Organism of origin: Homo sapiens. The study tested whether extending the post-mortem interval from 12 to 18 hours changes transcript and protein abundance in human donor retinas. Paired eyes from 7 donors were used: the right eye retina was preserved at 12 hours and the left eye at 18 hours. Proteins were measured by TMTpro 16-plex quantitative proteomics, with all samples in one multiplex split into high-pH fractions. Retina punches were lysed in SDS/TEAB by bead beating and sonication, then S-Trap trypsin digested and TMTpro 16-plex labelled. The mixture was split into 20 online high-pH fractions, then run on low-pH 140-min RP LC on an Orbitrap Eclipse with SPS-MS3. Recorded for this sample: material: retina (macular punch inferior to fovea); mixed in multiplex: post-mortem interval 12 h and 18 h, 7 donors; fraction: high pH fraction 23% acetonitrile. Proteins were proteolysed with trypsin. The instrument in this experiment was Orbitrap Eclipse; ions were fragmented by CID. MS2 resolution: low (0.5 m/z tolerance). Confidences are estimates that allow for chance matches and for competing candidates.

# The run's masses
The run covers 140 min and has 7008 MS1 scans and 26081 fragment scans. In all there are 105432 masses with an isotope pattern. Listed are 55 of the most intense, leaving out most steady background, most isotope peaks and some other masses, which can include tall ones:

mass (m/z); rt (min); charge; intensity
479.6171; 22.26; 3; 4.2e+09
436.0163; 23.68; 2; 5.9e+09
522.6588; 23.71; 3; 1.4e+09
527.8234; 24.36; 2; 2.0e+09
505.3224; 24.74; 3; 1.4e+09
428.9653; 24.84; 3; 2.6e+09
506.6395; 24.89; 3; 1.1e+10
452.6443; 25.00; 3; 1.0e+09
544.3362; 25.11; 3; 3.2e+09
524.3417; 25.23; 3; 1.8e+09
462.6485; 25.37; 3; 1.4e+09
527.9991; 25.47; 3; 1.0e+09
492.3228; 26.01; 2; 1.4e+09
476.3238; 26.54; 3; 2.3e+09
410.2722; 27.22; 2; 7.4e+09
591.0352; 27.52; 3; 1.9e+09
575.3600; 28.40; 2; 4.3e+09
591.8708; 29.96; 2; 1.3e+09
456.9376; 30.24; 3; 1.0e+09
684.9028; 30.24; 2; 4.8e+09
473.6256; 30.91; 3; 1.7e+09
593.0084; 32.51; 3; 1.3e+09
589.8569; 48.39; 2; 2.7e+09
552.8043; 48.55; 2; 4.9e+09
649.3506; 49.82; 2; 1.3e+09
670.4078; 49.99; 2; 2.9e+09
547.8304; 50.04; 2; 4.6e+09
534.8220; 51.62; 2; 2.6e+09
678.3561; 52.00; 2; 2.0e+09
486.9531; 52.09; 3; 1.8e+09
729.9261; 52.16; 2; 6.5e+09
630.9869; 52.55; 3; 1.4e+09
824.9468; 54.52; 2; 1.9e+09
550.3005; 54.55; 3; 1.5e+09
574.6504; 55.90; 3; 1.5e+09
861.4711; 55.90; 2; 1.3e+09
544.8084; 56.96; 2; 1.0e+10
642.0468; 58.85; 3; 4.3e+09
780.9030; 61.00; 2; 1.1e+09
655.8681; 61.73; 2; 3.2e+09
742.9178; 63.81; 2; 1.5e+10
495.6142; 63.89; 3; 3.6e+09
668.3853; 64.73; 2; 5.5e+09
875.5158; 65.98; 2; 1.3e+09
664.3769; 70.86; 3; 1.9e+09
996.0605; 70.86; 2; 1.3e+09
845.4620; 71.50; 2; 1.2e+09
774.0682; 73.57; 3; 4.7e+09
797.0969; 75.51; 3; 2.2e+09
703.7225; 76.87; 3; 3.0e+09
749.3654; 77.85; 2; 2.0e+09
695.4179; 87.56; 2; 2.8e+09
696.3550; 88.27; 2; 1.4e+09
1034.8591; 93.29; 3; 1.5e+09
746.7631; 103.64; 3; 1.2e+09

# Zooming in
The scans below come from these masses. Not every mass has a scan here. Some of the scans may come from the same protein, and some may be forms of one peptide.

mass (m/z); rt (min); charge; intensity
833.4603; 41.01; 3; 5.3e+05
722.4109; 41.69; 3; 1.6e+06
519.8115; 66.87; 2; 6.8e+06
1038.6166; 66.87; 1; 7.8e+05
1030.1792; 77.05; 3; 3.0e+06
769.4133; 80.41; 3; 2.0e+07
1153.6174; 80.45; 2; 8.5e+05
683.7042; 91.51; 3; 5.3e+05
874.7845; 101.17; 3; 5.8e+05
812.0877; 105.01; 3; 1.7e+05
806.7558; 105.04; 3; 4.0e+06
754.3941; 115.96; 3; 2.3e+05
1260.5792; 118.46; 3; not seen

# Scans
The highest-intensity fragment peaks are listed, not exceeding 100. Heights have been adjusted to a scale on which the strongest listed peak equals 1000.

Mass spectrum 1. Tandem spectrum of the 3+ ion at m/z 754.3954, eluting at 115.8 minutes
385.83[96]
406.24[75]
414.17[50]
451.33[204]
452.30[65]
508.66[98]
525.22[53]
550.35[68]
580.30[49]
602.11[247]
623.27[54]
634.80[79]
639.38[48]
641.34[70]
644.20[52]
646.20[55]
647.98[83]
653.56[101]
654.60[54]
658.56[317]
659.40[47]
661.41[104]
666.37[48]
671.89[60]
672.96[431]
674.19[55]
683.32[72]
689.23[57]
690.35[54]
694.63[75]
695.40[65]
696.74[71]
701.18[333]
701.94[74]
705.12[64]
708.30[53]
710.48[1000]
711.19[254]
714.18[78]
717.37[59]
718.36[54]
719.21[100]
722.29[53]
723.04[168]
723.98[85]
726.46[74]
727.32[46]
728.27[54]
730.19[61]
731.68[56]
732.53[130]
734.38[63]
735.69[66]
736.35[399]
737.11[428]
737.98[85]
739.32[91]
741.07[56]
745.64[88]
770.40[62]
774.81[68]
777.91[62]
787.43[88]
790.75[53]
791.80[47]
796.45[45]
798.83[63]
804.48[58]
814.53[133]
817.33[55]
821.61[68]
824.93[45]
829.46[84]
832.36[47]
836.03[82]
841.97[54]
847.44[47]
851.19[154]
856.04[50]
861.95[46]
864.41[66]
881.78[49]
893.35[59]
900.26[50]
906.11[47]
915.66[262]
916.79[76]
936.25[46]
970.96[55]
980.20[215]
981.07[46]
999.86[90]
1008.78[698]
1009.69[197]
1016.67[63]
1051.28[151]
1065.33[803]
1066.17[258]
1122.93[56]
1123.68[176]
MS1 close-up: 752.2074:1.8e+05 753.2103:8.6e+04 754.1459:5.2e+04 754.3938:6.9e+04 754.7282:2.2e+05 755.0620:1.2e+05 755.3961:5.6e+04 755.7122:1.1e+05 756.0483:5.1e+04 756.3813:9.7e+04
Likeliest peptide: [+304.2071]-TPMGIVLDALEQQEEGIN
Match confidence: 90%
Peak labels: 406.24 = b1, 602.11 = b9^2, 658.56 = b10^2, 689.23 = y6, 723.04 = b11^2, 787.43 = b12^2 or b5-NH3, 804.48 = b5, 817.33 = y7, 851.19 = b13^2, 915.66 = b14^2, 980.20 = b15^2, 1008.78 = b16^2, 1016.67 = b7, 1065.33 = b17^2

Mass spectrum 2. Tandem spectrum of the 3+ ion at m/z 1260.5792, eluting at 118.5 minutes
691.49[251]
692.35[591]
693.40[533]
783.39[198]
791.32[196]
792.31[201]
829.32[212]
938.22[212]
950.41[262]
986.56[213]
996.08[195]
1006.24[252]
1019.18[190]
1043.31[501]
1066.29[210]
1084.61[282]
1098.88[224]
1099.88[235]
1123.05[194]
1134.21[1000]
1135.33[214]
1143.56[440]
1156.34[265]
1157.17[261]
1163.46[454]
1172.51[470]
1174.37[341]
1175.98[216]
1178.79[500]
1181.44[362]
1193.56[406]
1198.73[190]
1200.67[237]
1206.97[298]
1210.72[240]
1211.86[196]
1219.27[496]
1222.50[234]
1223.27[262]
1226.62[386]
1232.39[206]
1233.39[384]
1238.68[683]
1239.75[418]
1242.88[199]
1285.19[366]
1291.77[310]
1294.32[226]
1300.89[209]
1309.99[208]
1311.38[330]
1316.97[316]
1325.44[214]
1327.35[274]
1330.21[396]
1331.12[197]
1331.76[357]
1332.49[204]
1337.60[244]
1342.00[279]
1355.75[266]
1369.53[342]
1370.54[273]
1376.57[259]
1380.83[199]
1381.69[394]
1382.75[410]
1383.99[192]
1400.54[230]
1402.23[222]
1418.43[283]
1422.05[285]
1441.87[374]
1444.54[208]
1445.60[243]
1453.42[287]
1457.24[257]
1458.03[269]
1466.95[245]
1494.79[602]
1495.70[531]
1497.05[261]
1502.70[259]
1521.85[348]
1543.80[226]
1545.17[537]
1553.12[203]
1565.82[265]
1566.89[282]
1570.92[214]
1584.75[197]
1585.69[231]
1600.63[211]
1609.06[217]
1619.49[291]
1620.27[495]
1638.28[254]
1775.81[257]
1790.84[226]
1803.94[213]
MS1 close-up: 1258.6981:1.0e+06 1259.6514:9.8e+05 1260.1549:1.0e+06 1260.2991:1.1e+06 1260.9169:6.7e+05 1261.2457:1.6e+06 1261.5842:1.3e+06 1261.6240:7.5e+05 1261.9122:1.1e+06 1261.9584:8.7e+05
Likeliest peptide: [+304.2071]-SEEDDQFIILAC[+57.0215]DGIWDVMGNEELC[+57.0215]DFVR
Match confidence: 90%
Peak labels: 792.31 = y13^2 or y6-NH3, 1006.24 = b15^2, 1143.56 = y19^2, 1181.44 = y9, 1238.68 = y10, 1239.75 = y10+i, 1369.53 = y11, 1370.54 = y11+i, 1381.69 = b9, 1382.75 = b9+i, 1494.79 = b10, 1495.70 = b10+i, 1565.82 = b11 or y26^2

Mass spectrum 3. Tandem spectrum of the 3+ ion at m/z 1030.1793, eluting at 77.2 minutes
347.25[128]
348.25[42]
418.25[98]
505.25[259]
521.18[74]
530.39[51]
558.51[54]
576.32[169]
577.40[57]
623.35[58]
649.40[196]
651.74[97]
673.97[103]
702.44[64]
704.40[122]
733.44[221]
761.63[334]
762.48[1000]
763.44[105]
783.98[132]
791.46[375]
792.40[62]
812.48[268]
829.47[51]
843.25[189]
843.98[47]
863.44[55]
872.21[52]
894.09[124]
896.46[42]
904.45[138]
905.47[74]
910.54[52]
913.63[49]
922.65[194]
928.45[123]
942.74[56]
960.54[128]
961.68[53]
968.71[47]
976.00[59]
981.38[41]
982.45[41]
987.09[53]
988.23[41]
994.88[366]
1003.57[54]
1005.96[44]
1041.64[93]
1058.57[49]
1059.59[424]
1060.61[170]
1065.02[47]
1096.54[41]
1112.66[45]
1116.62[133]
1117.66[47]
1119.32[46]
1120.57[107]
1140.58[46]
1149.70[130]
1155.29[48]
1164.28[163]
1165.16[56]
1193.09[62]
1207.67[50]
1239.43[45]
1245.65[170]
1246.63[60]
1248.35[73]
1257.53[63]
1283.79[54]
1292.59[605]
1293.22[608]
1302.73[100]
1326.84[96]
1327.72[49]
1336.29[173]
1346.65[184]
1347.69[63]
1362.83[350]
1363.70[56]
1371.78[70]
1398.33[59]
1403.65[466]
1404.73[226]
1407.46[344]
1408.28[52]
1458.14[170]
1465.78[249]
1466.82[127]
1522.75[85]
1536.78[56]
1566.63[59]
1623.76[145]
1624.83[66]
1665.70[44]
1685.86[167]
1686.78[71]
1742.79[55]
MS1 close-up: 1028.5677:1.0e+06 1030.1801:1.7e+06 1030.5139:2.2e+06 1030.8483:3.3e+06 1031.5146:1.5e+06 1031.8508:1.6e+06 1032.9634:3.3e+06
Likeliest peptide: [+304.2071]-AAAMLPTVGEGYGYGPESELSQASAATR
Match confidence: 99%
Peak labels: 347.25 = y3, 418.25 = y4, 505.25 = y5, 576.32 = y6, 577.40 = y6+i, 649.40 = b4, 673.97 = y13^2, 702.44 = y14^2, 704.40 = y7, 733.44 = b12^2, 762.48 = b5, 763.44 = b5+i, 783.98 = y15^2, 791.46 = y8, 792.40 = y8+i, 812.48 = y16^2, 843.25 = b14^2, 894.09 = y17^2, 904.45 = y9, 905.47 = y9+i, 922.65 = y18^2, 960.54 = b7, 961.68 = b7+i, 976.00 = b17-H2O^2, 987.09 = y19^2, 1041.64 = b8-H2O, 1059.59 = b8, 1060.61 = b8+i, 1065.02 = y21^2, 1116.62 = b9, 1117.66 = b9+i, 1120.57 = y11, 1140.58 = b20-H2O^2, 1149.70 = b20^2, 1164.28 = y23^2, 1193.09 = b21^2, 1245.65 = b10, 1246.63 = b10+i, 1292.59 = b23^2, 1302.73 = b11, 1336.29 = b24^2, 1346.65 = y13, 1347.69 = y13+i, 1362.83 = b25-H2O^2, 1371.78 = b25^2, 1398.33 = b26-H2O^2, 1403.65 = y14, 1404.73 = y14+i, 1407.46 = b26^2, 1458.14 = b27^2, 1465.78 = b12, 1466.82 = b12+i, 1522.75 = b13, 1566.63 = y15, 1623.76 = y16, 1624.83 = y16+i, 1685.86 = b14, 1686.78 = b14+i, 1742.79 = b15

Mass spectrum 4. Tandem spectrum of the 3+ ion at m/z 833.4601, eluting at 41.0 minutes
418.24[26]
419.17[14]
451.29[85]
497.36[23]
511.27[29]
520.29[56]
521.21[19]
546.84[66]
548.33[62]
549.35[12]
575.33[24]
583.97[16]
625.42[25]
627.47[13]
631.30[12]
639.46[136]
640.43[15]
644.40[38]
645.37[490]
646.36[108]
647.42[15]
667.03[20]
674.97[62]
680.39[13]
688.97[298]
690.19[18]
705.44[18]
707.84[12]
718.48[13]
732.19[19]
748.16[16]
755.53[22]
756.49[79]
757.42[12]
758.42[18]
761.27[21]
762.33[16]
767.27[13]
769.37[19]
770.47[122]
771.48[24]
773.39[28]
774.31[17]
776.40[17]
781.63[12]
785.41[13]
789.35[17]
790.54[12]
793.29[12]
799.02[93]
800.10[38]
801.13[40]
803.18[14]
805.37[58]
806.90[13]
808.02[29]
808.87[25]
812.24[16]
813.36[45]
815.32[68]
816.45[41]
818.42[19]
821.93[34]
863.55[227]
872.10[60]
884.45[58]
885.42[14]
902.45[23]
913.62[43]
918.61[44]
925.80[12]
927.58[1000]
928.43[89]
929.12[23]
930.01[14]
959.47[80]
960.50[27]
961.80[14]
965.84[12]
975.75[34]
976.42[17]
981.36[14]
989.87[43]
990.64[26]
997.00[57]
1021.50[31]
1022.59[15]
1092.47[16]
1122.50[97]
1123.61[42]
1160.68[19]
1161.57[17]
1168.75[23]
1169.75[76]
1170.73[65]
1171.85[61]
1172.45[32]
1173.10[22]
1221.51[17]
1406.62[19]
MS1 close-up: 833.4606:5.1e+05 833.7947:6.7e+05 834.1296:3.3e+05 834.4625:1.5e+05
Likeliest peptide: [+304.2071]-SQPPVAHAGQVYGEQPPK[+304.2071]
Match confidence: 99%
Peak labels: 451.29 = y1, 511.27 = b7^2, 520.29 = b2, 521.21 = b2+i, 546.84 = b8^2, 548.33 = y2, 549.35 = y2+i, 575.33 = b9^2, 639.46 = b10^2, 645.37 = y3, 646.36 = y3+i, 688.97 = b11^2, 756.49 = y4-NH3, 757.42 = y4-NH3+i, 770.47 = b12^2, 773.39 = y4, 774.31 = y4+i, 799.02 = b13^2 or y12-H2O^2, 808.02 = y12^2, 813.36 = b5, 863.55 = b14^2, 902.45 = y5, 927.58 = b15^2, 959.47 = y6, 960.50 = y6+i, 1021.50 = b7, 1022.59 = b7+i, 1122.50 = y7, 1123.61 = y7+i

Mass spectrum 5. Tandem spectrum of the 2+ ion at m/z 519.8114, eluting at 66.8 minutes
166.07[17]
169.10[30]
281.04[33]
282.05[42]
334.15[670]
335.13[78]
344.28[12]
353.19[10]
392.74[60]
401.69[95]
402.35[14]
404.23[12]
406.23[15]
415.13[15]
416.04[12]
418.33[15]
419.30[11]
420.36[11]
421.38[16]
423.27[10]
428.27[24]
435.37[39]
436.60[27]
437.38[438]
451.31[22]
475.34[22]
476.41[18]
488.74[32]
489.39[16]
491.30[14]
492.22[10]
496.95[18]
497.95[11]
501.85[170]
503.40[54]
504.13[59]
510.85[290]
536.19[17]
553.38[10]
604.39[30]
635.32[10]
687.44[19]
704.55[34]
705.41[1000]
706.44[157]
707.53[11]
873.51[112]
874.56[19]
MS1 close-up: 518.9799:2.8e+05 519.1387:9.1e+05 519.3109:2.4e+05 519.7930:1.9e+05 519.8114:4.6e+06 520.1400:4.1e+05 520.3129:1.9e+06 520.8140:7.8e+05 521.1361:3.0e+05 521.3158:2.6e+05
Likeliest peptide: [+304.2071]-VVTTPAF
Match confidence: 99%
Peak labels: 334.15 = y3, 475.34 = a2, 503.40 = b2, 510.85 = precursor-H2O^2, 604.39 = b3, 705.41 = b4, 706.44 = b4+i, 873.51 = b6, 874.56 = b6+i

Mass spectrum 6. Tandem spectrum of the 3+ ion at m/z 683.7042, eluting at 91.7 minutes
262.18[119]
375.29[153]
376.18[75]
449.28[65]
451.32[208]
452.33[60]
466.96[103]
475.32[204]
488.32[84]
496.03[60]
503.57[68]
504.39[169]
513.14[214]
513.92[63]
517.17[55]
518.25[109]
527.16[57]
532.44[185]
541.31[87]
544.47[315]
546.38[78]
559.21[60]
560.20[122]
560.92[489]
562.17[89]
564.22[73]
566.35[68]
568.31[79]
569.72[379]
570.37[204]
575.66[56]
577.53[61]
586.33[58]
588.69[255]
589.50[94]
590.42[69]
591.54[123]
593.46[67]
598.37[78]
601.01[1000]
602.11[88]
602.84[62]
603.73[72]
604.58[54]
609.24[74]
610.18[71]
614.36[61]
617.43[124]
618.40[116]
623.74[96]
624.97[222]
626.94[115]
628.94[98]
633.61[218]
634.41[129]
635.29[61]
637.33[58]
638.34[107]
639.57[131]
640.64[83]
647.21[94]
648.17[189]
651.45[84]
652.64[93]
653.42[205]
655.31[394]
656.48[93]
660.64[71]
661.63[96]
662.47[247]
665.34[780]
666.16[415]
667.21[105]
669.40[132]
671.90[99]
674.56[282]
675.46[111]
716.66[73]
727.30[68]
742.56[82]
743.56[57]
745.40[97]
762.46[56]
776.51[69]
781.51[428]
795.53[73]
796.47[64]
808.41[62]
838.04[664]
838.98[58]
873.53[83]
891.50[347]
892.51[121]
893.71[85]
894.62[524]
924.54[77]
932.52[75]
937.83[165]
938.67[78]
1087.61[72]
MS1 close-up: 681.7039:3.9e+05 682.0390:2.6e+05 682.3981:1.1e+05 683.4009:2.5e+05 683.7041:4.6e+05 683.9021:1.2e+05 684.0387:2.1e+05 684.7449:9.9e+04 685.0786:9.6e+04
Likeliest peptide: [+304.2071]-LNAAEEMLQQELLSR
Match confidence: 90%
Peak labels: 262.18 = y2, 375.29 = y3, 488.32 = y4, 504.39 = a2, 532.44 = b2 or b7^2, 586.33 = b3-NH3, 617.43 = y5, 623.74 = y10^2, 674.56 = b4, 675.46 = b4+i, 745.40 = y6, 781.51 = b11^2, 838.04 = b12^2, 873.53 = y7, 894.62 = b13^2, 932.52 = b6

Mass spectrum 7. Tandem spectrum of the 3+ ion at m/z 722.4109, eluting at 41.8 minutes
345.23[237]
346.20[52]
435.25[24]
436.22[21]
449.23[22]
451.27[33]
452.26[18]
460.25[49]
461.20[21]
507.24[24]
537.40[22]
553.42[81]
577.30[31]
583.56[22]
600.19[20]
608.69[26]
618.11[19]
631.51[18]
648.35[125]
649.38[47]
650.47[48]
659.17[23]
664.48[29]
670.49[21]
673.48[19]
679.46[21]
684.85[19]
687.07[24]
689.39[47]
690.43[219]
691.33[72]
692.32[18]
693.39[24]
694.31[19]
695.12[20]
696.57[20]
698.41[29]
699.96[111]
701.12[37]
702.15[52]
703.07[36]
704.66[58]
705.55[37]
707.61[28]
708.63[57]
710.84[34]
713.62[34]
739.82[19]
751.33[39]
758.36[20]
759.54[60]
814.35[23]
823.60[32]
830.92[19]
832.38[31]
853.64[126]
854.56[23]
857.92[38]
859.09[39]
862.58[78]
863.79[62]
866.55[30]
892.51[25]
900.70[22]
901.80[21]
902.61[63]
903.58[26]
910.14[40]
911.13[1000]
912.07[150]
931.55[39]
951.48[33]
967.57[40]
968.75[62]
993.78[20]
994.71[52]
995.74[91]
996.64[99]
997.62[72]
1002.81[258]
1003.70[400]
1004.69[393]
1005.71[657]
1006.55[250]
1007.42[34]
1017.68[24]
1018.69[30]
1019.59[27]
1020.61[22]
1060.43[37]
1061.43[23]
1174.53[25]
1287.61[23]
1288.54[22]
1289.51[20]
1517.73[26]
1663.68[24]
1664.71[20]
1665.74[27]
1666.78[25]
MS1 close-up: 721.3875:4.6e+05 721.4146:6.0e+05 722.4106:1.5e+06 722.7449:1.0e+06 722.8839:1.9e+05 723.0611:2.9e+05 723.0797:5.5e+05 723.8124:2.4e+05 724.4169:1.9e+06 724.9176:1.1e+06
Likeliest peptide: [+304.2071]-GSAGAPSVENVK[+304.2071]N[+0.9840]GIR
Match confidence: 98%
Peak labels: 345.23 = y3, 449.23 = b2, 460.25 = y4, 461.20 = y4+i, 553.42 = y7^2, 577.30 = b4, 648.35 = b5, 649.38 = b5+i, 759.54 = y11^2, 823.60 = y13^2, 832.38 = b7, 853.64 = b12^2, 859.09 = y14^2, 892.51 = y5, 911.13 = b13^2, 931.55 = b8, 995.74 = b15^2, 1060.43 = b9, 1061.43 = b9+i, 1174.53 = b10, 1517.73 = y11

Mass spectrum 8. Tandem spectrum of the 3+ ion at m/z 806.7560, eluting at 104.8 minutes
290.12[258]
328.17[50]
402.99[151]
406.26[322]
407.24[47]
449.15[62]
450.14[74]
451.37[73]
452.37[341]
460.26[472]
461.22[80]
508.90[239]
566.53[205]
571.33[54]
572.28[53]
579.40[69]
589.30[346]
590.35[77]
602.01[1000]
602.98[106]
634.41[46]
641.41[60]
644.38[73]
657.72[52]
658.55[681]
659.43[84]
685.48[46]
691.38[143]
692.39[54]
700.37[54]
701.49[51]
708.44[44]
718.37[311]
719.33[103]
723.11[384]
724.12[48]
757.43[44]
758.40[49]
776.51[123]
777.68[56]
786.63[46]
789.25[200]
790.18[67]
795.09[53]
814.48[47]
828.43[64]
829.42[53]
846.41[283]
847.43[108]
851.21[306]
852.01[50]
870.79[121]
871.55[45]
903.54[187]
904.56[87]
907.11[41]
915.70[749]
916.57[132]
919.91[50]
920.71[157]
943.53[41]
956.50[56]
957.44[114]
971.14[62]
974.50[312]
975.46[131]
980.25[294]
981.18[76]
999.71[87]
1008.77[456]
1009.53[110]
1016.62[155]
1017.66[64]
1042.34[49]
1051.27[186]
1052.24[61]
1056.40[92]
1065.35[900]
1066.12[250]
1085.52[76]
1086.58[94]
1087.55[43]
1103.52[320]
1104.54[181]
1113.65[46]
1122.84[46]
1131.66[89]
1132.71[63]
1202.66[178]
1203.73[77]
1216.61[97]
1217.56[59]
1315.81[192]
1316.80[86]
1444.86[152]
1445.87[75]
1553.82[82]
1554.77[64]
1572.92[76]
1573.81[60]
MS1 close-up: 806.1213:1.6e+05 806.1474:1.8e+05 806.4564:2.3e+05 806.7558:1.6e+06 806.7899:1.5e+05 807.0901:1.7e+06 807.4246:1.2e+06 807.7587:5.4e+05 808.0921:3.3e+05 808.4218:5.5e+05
Relative to scan 1, the neutral mass is about 157.08 Da heavier. The peaks in common include that scan's b9^2, b10^2, b11^2, b13^2, b14^2, b15^2, b16^2 and b17^2. Shifted by that mass: that scan's y6 to 846.41 (y7 here), y7 to 974.50 (y8 here).
Likeliest peptide: [+304.2071]-TPMGIVLDALEQQEEGIN[+0.9840]R
Match confidence: 95%
Peak labels: 290.12 = y2, 402.99 = b5^2, 406.26 = b1, 407.24 = b1+i, 452.37 = b6^2, 460.26 = y4, 461.22 = y4+i, 508.90 = b7^2, 566.53 = b8^2, 571.33 = y5-H2O, 589.30 = y5, 590.35 = y5+i, 602.01 = b9^2, 634.41 = b3, 644.38 = y11^2, 658.55 = b10^2, 691.38 = b4, 692.39 = b4+i, 700.37 = y6-H2O, 718.37 = y6, 719.33 = y6+i, 723.11 = b11^2, 758.40 = y13^2, 776.51 = a5, 828.43 = y7-H2O, 846.41 = y7, 847.43 = y7+i, 851.21 = b13^2, 903.54 = b6, 904.56 = b6+i, 915.70 = b14^2, 956.50 = y8-H2O, 957.44 = y8-NH3, 971.14 = b15-H2O^2, 974.50 = y8, 975.46 = y8+i, 980.25 = b15^2, 999.71 = b16-H2O^2, 1008.77 = b16^2, 1016.62 = b7, 1017.66 = b7+i, 1065.35 = b17^2, 1085.52 = y9-H2O, 1103.52 = y9, 1104.54 = y9+i, 1131.66 = b8, 1132.71 = b8+i, 1202.66 = b9, 1203.73 = b9+i, 1216.61 = y10, 1217.56 = y10+i, 1315.81 = b10, 1316.80 = b10+i, 1444.86 = b11, 1445.87 = b11+i, 1572.92 = b12, 1573.81 = b12+i

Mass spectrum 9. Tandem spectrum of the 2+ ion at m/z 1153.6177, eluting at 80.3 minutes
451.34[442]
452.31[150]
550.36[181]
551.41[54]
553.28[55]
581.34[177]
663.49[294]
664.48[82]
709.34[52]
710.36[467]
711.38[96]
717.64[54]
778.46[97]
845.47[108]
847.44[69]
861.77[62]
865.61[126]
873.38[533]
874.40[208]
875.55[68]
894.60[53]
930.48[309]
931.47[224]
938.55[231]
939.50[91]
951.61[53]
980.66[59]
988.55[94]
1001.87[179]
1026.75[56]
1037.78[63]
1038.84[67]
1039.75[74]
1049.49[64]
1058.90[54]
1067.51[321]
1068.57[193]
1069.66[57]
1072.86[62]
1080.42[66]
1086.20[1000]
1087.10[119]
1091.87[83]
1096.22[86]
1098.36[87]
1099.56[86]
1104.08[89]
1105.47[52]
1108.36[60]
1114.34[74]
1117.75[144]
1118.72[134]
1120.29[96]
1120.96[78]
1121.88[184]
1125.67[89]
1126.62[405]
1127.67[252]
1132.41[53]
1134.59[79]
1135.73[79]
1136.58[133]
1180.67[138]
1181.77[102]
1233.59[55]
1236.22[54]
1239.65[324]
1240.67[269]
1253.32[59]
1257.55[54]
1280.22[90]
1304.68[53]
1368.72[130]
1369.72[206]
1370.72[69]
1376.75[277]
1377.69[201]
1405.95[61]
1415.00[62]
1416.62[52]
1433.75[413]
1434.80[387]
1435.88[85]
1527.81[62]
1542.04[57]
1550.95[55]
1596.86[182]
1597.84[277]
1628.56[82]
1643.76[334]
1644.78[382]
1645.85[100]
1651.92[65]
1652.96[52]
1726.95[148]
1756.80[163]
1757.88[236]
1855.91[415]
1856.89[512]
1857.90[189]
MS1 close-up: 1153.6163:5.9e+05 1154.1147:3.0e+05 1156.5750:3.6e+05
Likeliest peptide: [+304.2071]-FEEYGPVIEC[+57.0215]DIVK[+304.2071]
Match confidence: 99%
Peak labels: 451.34 = y1, 452.31 = b1, 550.36 = y2, 551.41 = y2+i, 553.28 = a2, 581.34 = b2, 663.49 = y3, 664.48 = y3+i, 710.36 = b3, 711.38 = b3+i, 717.64 = y10^2, 778.46 = y4, 845.47 = a4, 873.38 = b4, 874.40 = b4+i, 930.48 = b5, 931.47 = b5+i, 938.55 = y5, 939.50 = y5+i, 1049.49 = y6-H2O, 1067.51 = y6, 1068.57 = y6+i, 1126.62 = b7, 1127.67 = b7+i, 1180.67 = y7, 1181.77 = y7+i, 1239.65 = b8, 1240.67 = b8+i, 1368.72 = b9, 1376.75 = y9, 1377.69 = y9+i, 1433.75 = y10, 1434.80 = y10+i, 1596.86 = y11, 1643.76 = b11, 1644.78 = b11+i, 1756.80 = b12, 1855.91 = b13, 1856.89 = b13+i

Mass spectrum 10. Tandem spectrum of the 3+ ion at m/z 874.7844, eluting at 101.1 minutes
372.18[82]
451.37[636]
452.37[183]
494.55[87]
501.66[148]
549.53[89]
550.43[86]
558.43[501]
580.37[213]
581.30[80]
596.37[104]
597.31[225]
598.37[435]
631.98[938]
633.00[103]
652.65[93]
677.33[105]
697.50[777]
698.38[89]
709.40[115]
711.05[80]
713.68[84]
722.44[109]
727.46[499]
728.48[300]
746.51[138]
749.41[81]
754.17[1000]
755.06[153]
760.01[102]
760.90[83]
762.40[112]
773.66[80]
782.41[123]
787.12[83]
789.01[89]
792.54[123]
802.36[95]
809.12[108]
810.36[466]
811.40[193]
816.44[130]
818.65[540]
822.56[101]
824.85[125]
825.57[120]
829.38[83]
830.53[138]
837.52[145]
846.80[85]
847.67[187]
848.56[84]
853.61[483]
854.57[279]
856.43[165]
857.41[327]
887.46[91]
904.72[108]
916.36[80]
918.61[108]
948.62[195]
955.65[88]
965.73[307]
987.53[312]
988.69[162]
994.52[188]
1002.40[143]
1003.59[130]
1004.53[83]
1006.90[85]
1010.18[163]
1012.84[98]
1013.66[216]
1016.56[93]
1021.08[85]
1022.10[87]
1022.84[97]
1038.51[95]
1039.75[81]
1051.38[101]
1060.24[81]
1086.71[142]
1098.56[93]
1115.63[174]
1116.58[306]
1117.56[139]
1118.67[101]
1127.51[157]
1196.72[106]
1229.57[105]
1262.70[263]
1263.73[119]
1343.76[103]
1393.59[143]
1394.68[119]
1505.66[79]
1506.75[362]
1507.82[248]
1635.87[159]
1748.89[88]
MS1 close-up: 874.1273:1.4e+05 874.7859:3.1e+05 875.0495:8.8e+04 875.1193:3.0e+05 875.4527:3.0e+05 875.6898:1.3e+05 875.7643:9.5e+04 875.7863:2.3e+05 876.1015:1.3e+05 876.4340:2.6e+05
Likeliest peptide: [+304.2071]-QDEPIDLFMIEIM[+15.9949]EM[+15.9949]K[+304.2071]
Match confidence: 99%
Peak labels: 451.37 = y1, 452.37 = y1+i, 558.43 = b7^2, 580.37 = y2-H2O, 581.30 = y2-H2O+i, 598.37 = y2, 631.98 = b8^2, 677.33 = b3, 697.50 = b9^2, 709.40 = y3-H2O, 727.46 = y3, 728.48 = y3+i, 754.17 = b10^2, 818.65 = b11^2, 856.43 = y4-H2O, 857.41 = y4-NH3, 887.46 = b5, 948.62 = b13^2, 987.53 = y5, 988.69 = y5+i, 1038.51 = y14^2, 1086.71 = b15^2 or y15-H2O^2, 1098.56 = b7-NH3 or y6-H2O, 1115.63 = b7, 1116.58 = y6, 1117.56 = y6+i, 1229.57 = y7, 1262.70 = b8, 1263.73 = b8+i, 1506.75 = b10, 1635.87 = b11, 1748.89 = b12

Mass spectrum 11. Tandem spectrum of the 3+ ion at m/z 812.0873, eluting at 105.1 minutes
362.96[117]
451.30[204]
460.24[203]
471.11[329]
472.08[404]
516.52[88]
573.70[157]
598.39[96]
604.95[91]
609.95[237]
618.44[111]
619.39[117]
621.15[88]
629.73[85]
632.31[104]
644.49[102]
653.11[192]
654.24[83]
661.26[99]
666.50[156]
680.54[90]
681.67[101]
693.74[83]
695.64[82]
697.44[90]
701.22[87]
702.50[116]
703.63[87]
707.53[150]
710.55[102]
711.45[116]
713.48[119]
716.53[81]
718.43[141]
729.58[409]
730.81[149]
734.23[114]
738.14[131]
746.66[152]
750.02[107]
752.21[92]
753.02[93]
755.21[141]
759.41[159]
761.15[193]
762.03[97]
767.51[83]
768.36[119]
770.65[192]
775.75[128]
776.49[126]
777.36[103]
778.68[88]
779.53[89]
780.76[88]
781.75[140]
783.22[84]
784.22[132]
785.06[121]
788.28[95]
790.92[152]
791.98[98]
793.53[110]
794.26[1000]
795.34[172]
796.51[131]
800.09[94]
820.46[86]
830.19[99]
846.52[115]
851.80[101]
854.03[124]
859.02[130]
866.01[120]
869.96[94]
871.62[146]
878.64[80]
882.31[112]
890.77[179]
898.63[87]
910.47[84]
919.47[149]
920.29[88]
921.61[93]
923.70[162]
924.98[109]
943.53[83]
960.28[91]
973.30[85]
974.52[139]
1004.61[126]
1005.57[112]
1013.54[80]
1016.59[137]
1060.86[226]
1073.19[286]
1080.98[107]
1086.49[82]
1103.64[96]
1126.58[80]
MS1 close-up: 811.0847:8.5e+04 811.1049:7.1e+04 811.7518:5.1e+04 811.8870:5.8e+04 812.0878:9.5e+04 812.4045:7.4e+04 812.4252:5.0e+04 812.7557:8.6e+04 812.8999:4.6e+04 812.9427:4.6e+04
Against scan 8, the neutral mass is about 15.99 Da heavier. Shared peaks include that scan's y4, y6, y7, y8, y9 and y11^2. Shifted by that mass, divided by the ion's charge: that scan's b4 to 707.53, b6 to 919.47, b9^2 to 609.95, b10^2 to 666.50, b13^2 to 859.02.
Likeliest peptide: [+304.2071]-TPM[+15.9949]GIVLDALEQQEEGIN[+0.9840]R
Match confidence: 75%
Lower-ranked matches: [+304.2071]-TP[+15.9949]MGIVLDALEQQEEGIN[+0.9840]R (10%)
Peak labels (best match): 460.24 = y4, 609.95 = b9^2, 644.49 = y11^2, 666.50 = b10^2, 707.53 = b4, 718.43 = y6, 820.46 = b5, 846.52 = y7, 859.02 = b13^2, 919.47 = b6, 920.29 = b6+i, 923.70 = b14^2, 974.52 = y8, 1016.59 = b16^2, 1073.19 = b17^2, 1103.64 = y9

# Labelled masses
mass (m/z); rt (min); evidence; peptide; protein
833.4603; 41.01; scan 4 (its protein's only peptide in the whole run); [+304.2071]-SQPPVAHAGQVYGEQPPK[+304.2071]; CASKIN1 (rests on one peptide)
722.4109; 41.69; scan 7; [+304.2071]-GSAGAPSVENVK[+304.2071]N[+0.9840]GIR; PPM1A
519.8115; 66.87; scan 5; [+304.2071]-VVTTPAF; GATD3
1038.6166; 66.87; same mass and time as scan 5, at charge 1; [+304.2071]-VVTTPAF; GATD3
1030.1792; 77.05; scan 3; [+304.2071]-AAAMLPTVGEGYGYGPESELSQASAATR; RBM4B
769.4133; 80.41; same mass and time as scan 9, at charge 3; [+304.2071]-FEEYGPVIEC[+57.0215]DIVK[+304.2071]; RBM4B (or a close relative)
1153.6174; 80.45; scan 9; [+304.2071]-FEEYGPVIEC[+57.0215]DIVK[+304.2071]; RBM4B (or a close relative)
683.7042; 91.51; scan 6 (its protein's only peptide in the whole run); [+304.2071]-LNAAEEMLQQELLSR; PPFIBP2 (rests on one peptide)
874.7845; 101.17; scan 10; [+304.2071]-QDEPIDLFMIEIM[+15.9949]EM[+15.9949]K[+304.2071]; CCT6A
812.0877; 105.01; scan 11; [+304.2071]-TPM[+15.9949]GIVLDALEQQEEGIN[+0.9840]R (site uncertain); ARL6IP5
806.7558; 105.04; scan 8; [+304.2071]-TPMGIVLDALEQQEEGIN[+0.9840]R; ARL6IP5
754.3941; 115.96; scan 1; [+304.2071]-TPMGIVLDALEQQEEGIN; ARL6IP5
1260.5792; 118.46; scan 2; [+304.2071]-SEEDDQFIILAC[+57.0215]DGIWDVMGNEELC[+57.0215]DFVR; PPM1A

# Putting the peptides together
- Scans 1, 8 and 11: 2 peptides of PRA1 family protein 3 (ARL6IP5, O75915). These scans cover residues 160-178 of its 188 residues.
- Scans 2 and 7: 2 peptides of Protein phosphatase 1A (PPM1A, P35813). These scans cover residues 87-102 and 227-255 of its 382 residues.
- Scans 3 and 9: 2 peptides of RNA-binding protein 4B (RBM4B, Q9BQ04). These scans cover residues 98-111 and 309-336 of its 359 residues. 1 of the peptides could also come from a close relative.